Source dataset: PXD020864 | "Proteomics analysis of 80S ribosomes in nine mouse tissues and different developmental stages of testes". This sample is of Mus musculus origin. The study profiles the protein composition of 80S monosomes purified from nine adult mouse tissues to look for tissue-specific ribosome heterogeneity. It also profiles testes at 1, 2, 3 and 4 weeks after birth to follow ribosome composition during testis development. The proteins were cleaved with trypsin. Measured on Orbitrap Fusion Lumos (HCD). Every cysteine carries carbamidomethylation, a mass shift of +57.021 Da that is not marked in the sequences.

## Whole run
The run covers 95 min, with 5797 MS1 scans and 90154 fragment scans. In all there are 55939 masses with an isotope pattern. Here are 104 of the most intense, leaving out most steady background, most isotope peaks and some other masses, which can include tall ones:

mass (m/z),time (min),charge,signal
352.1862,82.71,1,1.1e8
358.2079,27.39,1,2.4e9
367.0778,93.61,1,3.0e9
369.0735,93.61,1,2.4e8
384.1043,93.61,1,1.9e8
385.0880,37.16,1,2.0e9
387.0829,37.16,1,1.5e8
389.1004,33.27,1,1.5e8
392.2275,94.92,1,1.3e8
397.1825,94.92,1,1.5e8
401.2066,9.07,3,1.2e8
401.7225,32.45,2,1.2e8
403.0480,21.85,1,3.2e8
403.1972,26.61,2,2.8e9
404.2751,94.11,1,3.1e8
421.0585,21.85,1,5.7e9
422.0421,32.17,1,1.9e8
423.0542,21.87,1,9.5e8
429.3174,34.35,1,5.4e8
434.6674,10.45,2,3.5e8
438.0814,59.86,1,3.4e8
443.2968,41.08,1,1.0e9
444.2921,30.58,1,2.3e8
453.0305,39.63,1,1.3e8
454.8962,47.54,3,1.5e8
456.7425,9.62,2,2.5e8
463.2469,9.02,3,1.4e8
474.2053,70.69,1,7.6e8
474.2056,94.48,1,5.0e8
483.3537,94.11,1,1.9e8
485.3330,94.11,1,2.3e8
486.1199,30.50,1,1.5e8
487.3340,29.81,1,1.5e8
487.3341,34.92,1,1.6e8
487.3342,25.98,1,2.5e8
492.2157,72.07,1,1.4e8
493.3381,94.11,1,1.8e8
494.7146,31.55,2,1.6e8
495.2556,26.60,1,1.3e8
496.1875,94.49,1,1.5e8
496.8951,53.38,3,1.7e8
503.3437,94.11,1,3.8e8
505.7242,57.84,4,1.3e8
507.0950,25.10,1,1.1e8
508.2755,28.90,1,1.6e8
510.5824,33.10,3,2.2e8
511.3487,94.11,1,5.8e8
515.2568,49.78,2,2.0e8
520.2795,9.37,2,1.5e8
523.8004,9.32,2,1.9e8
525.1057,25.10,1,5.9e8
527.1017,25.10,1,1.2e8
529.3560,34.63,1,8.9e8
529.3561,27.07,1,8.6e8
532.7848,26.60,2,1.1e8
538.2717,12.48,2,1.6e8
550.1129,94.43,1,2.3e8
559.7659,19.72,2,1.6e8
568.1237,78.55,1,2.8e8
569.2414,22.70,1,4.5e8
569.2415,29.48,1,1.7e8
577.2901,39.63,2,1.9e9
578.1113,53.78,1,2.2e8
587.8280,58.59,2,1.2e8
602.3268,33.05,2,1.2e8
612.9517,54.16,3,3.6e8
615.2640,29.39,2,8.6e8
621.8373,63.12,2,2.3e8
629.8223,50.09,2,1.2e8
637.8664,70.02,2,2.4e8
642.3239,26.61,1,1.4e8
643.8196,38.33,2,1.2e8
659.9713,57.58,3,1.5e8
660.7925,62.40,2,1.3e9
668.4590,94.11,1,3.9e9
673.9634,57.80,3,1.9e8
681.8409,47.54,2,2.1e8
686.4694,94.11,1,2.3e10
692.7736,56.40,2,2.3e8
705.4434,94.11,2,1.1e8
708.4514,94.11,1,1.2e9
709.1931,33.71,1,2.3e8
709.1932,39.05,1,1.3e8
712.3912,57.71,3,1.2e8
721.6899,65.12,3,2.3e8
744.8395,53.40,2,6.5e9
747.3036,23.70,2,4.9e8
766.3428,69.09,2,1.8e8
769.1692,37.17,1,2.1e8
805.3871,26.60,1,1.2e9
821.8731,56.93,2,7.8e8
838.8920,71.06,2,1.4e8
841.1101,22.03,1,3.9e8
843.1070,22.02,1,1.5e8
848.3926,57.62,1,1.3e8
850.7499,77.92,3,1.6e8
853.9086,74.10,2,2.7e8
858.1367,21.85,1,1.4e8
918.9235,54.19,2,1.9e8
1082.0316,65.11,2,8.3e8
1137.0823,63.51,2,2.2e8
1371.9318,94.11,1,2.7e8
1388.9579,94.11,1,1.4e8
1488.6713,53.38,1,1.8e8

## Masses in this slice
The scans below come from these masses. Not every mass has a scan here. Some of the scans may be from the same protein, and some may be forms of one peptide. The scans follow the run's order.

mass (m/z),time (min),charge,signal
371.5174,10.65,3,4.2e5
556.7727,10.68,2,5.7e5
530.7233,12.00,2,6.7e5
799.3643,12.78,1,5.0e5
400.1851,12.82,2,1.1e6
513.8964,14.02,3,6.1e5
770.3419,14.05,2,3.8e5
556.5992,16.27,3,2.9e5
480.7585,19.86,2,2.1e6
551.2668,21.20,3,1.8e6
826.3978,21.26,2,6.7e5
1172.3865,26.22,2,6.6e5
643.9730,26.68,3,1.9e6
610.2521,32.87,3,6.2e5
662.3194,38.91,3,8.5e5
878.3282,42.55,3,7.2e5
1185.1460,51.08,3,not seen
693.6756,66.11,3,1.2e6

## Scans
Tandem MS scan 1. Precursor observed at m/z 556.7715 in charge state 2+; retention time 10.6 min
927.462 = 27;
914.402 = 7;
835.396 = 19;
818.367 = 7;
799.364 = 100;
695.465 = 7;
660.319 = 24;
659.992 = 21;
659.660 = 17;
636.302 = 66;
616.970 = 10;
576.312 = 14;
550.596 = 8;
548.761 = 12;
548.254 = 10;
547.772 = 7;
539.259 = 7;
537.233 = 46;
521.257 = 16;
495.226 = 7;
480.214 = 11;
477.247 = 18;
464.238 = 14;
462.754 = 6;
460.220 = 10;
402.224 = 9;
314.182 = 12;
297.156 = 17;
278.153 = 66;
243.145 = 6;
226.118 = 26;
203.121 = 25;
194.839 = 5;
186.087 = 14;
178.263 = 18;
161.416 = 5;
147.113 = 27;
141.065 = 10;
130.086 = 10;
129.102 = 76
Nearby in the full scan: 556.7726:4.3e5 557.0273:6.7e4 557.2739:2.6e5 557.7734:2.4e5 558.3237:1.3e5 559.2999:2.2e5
Explained peaks:
m/z 129.102: y1-H2O
m/z 130.086: y1-NH3
m/z 147.113: y1
m/z 186.087: b2
m/z 243.145: internal NK
m/z 278.153: y2
m/z 297.156: b3-NH3
m/z 314.182: b3
m/z 460.220: b4-NH3
m/z 464.238: y8^2+
m/z 477.247: b4
m/z 480.214: y4
m/z 521.257: y9^2+
m/z 537.233: y5
m/z 547.772: precursor-H2O^2+
m/z 548.254: precursor-NH3^2+
m/z 576.312: b5
m/z 636.302: y6
m/z 799.364: y7
m/z 818.367: b8-NH3
m/z 835.396: b8
m/z 927.462: y8
First choice: ANKYVGSDMK
Confidence: firm

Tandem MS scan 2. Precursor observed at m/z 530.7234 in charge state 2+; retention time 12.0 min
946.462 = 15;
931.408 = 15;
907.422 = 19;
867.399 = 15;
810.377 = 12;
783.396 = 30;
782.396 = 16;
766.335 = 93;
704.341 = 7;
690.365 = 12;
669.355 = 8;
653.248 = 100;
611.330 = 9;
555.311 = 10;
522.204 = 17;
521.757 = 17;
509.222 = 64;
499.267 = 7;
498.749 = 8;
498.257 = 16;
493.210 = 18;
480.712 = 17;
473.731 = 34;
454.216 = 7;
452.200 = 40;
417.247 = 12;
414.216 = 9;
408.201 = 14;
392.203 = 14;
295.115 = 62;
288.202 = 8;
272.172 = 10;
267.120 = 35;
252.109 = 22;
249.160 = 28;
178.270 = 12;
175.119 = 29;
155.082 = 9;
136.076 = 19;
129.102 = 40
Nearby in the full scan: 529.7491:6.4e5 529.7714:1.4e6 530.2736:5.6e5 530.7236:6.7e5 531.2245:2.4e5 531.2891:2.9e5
Explained peaks:
m/z 175.119: y1
m/z 267.120: a3
m/z 295.115: b3
m/z 408.201: b4
m/z 452.200: y7^2+
m/z 480.712: y8^2+
m/z 653.248: y5
m/z 766.335: y6
First choice: [Carbamyl]-GGHLCSCAR
Confidence: good

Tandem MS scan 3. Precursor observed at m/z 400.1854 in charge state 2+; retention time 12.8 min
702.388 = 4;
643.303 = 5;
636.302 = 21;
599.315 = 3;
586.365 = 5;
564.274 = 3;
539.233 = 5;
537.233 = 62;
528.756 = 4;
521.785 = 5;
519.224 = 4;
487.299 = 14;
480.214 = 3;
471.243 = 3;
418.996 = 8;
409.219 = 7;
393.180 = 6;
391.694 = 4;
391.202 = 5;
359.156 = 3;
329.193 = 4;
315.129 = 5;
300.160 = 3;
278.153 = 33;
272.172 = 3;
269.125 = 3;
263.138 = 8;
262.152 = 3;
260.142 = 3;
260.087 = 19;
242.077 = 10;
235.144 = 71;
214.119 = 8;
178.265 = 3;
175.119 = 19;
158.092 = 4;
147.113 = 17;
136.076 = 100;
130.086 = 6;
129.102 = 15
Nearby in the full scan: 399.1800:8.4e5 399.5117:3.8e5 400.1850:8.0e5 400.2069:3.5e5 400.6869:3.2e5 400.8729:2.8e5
Against scan 1, the neutral mass is about 313.17 Da lighter. Recurring here: scan 1's y1, y2, y4, y5 and y6. Moved by the same mass: that scan's b5 to 263.138 (b2 here).
Explained peaks:
m/z 129.102: y1-H2O
m/z 130.086: y1-NH3
m/z 136.076: imm(Y)
m/z 147.113: y1
m/z 235.144: a2
m/z 242.077: internal GSD-H2O
m/z 260.087: internal GSD
m/z 260.142: y2-H2O
m/z 263.138: b2
m/z 278.153: y2
m/z 359.156: internal VGSD
m/z 393.180: y3
m/z 480.214: y4
m/z 519.224: y5-H2O
m/z 537.233: y5
m/z 636.302: y6
First choice: YVGSDMK
Confidence: firm

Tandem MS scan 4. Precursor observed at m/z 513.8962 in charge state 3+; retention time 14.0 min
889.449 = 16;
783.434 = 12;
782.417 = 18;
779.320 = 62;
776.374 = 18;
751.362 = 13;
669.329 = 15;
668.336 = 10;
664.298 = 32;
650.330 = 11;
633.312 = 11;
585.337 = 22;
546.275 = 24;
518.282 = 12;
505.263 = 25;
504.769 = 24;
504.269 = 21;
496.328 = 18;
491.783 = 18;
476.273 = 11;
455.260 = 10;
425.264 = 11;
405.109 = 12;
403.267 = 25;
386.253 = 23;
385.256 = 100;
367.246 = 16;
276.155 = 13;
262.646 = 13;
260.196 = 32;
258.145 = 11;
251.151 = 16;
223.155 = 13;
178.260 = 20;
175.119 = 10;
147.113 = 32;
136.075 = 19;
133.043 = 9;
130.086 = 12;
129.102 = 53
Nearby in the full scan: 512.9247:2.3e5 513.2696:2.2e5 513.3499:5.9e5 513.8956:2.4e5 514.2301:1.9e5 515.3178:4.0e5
Explained peaks:
m/z 129.102: y1-H2O
m/z 130.086: y1-NH3
m/z 133.043: imm(C(cam))
m/z 147.113: y1
m/z 258.145: internal LSG
m/z 260.196: y2
m/z 405.109: internal DCE
m/z 504.269: y4
m/z 546.275: b5
m/z 633.312: b6
m/z 664.298: y5
m/z 779.320: y6
First choice: KLSGCSQDCEDLK
Confidence: firm

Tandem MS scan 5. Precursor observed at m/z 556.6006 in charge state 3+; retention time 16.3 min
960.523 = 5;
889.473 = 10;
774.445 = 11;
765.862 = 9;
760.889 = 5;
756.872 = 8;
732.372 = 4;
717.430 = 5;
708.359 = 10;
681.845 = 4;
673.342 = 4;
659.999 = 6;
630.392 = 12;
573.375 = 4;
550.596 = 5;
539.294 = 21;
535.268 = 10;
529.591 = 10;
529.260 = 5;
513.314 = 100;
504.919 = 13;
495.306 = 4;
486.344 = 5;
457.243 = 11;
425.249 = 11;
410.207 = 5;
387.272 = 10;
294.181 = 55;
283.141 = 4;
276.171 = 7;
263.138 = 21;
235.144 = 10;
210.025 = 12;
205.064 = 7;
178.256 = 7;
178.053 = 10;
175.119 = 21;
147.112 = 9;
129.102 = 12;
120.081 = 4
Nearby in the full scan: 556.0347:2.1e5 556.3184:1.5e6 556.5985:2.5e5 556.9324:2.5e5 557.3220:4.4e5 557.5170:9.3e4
Explained peaks:
m/z 175.119: y1
m/z 205.064: b2
m/z 387.272: y3
m/z 486.344: y4
m/z 535.268: precursor-CH4SO^3+
m/z 550.596: precursor-H2O^3+
m/z 573.375: y5
m/z 630.392: y6
m/z 673.342: y13-NH3^2+
m/z 681.845: y13^2+
m/z 717.430: y7
m/z 732.372: y14^2+
m/z 760.889: y15^2+
m/z 774.445: y8
m/z 889.473: y9
m/z 960.523: y10
First choice: M[Oxidation]GTCNKADGSGSVVLR
Confidence: firm

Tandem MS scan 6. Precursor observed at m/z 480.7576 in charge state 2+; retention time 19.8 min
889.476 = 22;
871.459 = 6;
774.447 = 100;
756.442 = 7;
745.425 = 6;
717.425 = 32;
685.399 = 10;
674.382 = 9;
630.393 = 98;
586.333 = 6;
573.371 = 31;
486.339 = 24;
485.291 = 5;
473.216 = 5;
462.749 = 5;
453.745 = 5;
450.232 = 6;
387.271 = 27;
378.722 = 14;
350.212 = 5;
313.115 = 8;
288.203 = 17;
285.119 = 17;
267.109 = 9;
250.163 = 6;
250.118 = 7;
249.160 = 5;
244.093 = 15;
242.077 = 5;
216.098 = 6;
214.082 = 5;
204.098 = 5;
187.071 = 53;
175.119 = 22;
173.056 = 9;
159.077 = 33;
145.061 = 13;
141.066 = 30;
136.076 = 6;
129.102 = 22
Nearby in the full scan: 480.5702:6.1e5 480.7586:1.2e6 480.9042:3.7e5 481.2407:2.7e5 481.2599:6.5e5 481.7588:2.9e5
Relative to scan 5, this peptide measures about 707.28 Da lighter. Shared peaks include scan 5's y1, y3, y4, y5, y6, y7, y8 and y9.
Explained peaks:
m/z 145.061: internal GS
m/z 159.077: a2
m/z 173.056: internal DG
m/z 175.119: y1
m/z 187.071: b2
m/z 216.098: a3
m/z 244.093: b3
m/z 288.203: y2
m/z 313.115: b4-H2O
m/z 350.212: y7-H2O^2+
m/z 378.722: y8-H2O^2+
m/z 387.271: y3
m/z 486.339: y4
m/z 573.371: y5
m/z 630.393: y6
m/z 717.425: y7
m/z 756.442: y8-H2O
m/z 774.447: y8
m/z 871.459: y9-H2O
m/z 889.476: y9
First choice: ADGSGSVVLR
Confidence: firm

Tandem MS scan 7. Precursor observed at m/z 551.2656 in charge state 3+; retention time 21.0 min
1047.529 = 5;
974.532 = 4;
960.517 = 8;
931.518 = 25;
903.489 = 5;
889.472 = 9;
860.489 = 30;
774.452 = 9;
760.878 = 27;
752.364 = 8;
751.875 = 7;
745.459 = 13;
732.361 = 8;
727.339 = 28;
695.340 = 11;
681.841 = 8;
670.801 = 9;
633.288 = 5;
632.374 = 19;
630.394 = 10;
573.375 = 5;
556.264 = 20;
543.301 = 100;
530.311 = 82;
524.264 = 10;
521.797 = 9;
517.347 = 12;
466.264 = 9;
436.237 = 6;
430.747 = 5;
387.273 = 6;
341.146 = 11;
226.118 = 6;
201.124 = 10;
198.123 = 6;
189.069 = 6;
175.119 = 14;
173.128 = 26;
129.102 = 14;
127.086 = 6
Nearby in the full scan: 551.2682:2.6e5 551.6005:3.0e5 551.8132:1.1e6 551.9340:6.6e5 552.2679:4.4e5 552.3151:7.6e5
Against scan 5, this peptide measures about 16.01 Da lighter. The peaks in common include that scan's y5, y6, y8, y9, y10, y13^2+, y14^2+ and y15^2+.
Explained peaks:
m/z 175.119: y1
m/z 189.069: b2
m/z 387.273: y3
m/z 436.237: y9-H2O^2+
m/z 573.375: y5
m/z 630.394: y6
m/z 681.841: y13^2+
m/z 732.361: y14^2+
m/z 751.875: y15-H2O^2+
m/z 752.364: y15-NH3^2+
m/z 760.878: y15^2+
m/z 774.452: y8
m/z 889.472: y9
m/z 960.517: y10
First choice: MGTCNKADGSGSVVLR
Confidence: firm

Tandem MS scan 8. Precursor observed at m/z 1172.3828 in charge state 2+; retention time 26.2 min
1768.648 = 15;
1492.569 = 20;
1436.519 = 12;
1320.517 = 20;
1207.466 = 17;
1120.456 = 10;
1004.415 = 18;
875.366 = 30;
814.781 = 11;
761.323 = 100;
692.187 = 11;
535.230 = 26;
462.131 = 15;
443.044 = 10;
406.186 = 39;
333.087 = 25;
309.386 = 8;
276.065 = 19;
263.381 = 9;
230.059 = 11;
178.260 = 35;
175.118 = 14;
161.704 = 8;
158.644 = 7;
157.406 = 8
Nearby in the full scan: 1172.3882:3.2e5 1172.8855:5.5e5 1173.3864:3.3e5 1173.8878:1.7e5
Explained peaks:
m/z 175.118: y1
m/z 276.065: b2
m/z 333.087: b3
m/z 406.186: y3
m/z 462.131: b4
m/z 535.230: y4
m/z 692.187: b6
m/z 761.323: y6
m/z 875.366: y7
m/z 1004.415: y8
m/z 1320.517: y11
m/z 1492.569: y13
First choice: CDGEDDCGDNSDENPEECAR
Confidence: firm

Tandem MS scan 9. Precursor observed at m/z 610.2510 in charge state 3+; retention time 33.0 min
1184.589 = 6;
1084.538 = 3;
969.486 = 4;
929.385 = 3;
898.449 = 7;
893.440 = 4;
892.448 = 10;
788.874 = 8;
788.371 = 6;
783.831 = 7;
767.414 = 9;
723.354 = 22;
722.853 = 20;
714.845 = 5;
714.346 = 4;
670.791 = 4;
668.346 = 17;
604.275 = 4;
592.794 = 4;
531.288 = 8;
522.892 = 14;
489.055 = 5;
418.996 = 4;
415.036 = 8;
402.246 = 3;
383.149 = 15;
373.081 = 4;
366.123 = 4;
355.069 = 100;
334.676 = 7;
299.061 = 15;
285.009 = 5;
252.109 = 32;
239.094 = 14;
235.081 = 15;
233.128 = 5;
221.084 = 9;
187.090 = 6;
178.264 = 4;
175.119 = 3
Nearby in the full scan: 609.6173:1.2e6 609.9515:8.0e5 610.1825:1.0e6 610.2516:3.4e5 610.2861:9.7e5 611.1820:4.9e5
Explained peaks:
m/z 175.119: y1
m/z 522.892: y13^3+
m/z 670.791: y11^2+
m/z 783.831: y13^2+
m/z 892.448: y8
First choice: MMPECQCPPHMTGPR
Confidence: good

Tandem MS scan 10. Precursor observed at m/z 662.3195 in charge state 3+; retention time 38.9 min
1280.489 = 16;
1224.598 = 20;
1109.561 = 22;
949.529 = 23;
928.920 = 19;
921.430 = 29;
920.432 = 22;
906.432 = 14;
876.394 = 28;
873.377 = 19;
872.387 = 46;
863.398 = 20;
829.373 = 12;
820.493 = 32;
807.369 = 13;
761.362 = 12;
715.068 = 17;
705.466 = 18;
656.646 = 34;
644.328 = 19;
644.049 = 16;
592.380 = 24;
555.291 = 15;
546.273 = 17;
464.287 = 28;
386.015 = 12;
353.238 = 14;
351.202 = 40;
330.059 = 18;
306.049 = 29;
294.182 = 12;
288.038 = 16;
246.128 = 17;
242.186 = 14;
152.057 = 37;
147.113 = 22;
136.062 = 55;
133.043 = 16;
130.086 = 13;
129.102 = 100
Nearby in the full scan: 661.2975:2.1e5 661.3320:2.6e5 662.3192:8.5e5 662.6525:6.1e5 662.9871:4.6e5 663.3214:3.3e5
Against scan 4, the neutral mass is about 445.27 Da heavier. Shared peaks include scan 4's b5 and y1. Shifted by that mass: that scan's y2 to 705.466 (y6 here), y4 to 949.529 (y8 here), y5 to 1109.561 (y9 here), y6 to 1224.598 (y10 here).
Explained peaks:
m/z 129.102: y1-H2O
m/z 130.086: y1-NH3
m/z 133.043: imm(C(cam))
m/z 147.113: y1
m/z 242.186: b2
m/z 294.182: y2
m/z 351.202: y3
m/z 353.238: y6^2+
m/z 464.287: y4
m/z 546.273: b5
m/z 555.291: y9^2+
m/z 592.380: y5
m/z 656.646: precursor-NH3^3+
m/z 705.466: y6
m/z 761.362: b7
m/z 820.493: y7
m/z 872.387: y15^2+
m/z 876.394: b8
m/z 928.920: y16^2+
m/z 949.529: y8
m/z 1109.561: y9
m/z 1224.598: y10
m/z 1280.489: b11
First choice: KLSGCSQDCEDLKIGFK
Confidence: firm

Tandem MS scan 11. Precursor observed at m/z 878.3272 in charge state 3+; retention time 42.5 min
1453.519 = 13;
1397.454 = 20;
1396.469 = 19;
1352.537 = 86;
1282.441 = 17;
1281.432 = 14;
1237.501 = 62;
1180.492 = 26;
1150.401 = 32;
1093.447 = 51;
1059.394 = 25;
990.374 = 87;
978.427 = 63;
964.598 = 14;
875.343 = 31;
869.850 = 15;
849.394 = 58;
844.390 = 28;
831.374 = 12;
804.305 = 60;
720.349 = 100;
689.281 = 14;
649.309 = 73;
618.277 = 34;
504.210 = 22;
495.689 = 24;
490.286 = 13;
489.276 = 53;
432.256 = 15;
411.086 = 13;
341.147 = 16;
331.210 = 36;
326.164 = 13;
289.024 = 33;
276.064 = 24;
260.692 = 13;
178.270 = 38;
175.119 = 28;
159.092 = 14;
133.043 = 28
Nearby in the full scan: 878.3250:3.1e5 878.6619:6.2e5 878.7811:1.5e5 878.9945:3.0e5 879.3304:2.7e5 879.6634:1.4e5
Explained peaks:
m/z 133.043: imm(C(cam))
m/z 159.092: imm(W)
m/z 175.119: y1
m/z 276.064: internal CD
m/z 326.164: b2-NH3
m/z 331.210: y3
m/z 432.256: y4
m/z 489.276: y5
m/z 495.689: b8^2+
m/z 649.309: y6
m/z 689.281: b5
m/z 720.349: y7
m/z 804.305: b6
m/z 831.374: y8-H2O
m/z 849.394: y8
m/z 875.343: b7
m/z 978.427: y9
m/z 990.374: b8
m/z 1093.447: y10
m/z 1150.401: b9
m/z 1180.492: y11
m/z 1237.501: y12
m/z 1281.432: b10
m/z 1282.441: b10 13C
m/z 1352.537: y13
m/z 1396.469: b11
First choice: WRCDADADCMDGSDEEACGTGVR
Confidence: firm

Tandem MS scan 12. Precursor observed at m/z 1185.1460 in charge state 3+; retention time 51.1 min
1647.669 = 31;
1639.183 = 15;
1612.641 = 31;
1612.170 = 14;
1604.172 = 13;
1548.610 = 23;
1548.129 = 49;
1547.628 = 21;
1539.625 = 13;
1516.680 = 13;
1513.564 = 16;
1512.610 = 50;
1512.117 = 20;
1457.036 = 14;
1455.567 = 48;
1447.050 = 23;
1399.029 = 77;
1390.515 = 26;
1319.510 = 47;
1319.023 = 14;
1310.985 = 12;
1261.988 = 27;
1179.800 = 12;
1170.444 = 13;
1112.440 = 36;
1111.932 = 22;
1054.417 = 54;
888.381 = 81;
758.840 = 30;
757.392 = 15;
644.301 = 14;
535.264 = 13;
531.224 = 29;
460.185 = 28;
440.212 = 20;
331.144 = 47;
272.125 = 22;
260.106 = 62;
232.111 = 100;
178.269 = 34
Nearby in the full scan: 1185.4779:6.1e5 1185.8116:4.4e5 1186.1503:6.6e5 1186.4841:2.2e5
Explained peaks:
m/z 232.111: a2
m/z 260.106: b2
m/z 272.125: internal AEA
m/z 331.144: b3
m/z 460.185: b4
m/z 531.224: b5
m/z 535.264: y4
m/z 644.301: b6
m/z 757.392: b7
m/z 758.840: y12^2+
m/z 888.381: y15^2+
m/z 1054.417: y18^2+
m/z 1111.932: y19^2+
m/z 1112.440: y19^2+ 13C
m/z 1261.988: y22^2+
m/z 1319.023: y23^2+
m/z 1390.515: y24-NH3^2+
m/z 1399.029: y24^2+
m/z 1447.050: y25-NH3^2+
m/z 1455.567: y25^2+
m/z 1512.117: y26^2+
m/z 1512.610: y26^2+ 13C
m/z 1516.680: y12
m/z 1547.628: y27^2+
m/z 1548.129: y27^2+ 13C
m/z 1612.170: y28^2+
m/z 1647.669: y29^2+
First choice: CVAEALLCNGQDDCGDGSDERGCHVNECLSR
Confidence: good

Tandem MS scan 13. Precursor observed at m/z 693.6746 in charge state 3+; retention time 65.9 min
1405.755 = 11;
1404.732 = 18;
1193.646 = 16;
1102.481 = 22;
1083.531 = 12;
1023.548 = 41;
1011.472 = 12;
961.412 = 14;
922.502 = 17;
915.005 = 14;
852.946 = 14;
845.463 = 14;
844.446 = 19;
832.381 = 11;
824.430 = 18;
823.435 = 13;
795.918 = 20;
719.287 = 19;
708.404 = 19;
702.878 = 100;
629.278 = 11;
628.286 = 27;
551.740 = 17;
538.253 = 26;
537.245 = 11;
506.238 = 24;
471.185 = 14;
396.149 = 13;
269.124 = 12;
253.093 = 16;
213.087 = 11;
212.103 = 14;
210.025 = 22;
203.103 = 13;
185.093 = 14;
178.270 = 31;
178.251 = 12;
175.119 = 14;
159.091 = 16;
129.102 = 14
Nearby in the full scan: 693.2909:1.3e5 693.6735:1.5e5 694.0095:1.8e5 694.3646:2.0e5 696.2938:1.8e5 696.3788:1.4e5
Explained peaks:
m/z 159.091: imm(W)
m/z 175.119: y1
m/z 203.103: a2
m/z 212.103: internal PN
m/z 213.087: b2-H2O
m/z 269.124: internal PNG
m/z 471.185: b6-H2O
m/z 702.878: y12^2+
m/z 708.404: y5
m/z 795.918: y13^2+
m/z 823.435: y6
m/z 824.430: y14^2+
m/z 852.946: y15^2+
m/z 922.502: y7
m/z 1023.548: y8
m/z 1193.646: y10
m/z 1404.732: y12
First choice: ETGSGGWPNGLTVDYLEKR
Confidence: firm

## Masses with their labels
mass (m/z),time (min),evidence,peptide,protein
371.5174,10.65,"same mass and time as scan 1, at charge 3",ANKYVGSDMK,Lrp1
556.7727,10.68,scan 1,ANKYVGSDMK,Lrp1
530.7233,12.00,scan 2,[Carbamyl]-GGHLCSCAR,Lrp1
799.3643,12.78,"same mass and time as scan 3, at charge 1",YVGSDMK,Lrp1
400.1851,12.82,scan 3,YVGSDMK,Lrp1
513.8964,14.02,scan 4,KLSGCSQDCEDLK,Lrp1
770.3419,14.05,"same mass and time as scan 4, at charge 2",KLSGCSQDCEDLK,Lrp1
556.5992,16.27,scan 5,M[Oxidation]GTCNKADGSGSVVLR,Lrp1
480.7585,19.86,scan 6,ADGSGSVVLR,Lrp1
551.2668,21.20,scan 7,MGTCNKADGSGSVVLR,Lrp1
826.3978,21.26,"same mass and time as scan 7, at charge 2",MGTCNKADGSGSVVLR,Lrp1
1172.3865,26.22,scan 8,CDGEDDCGDNSDENPEECAR,Lrp1
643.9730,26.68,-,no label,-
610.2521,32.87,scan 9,MMPECQCPPHMTGPR,Lrp1
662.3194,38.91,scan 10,KLSGCSQDCEDLKIGFK,Lrp1
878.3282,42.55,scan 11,WRCDADADCMDGSDEEACGTGVR,Lrp1
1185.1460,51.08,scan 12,CVAEALLCNGQDDCGDGSDERGCHVNECLSR,Lrp1
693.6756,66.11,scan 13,ETGSGGWPNGLTVDYLEKR,Lrp1

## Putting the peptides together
- Scans 1, 2, 3, 4, 5, 6, 7, 8, 9, 10, 11, 12 and 13: 12 peptides of Prolow-density lipoprotein receptor-related protein 1 (Lrp1, Q91ZX7). These scans cover residues 1430-1448, 1810-1825, 2446-2455, 2918-2965, 3631-3653, 3674-3693, 3844-3852 and 4394-4408 of its 4545 residues.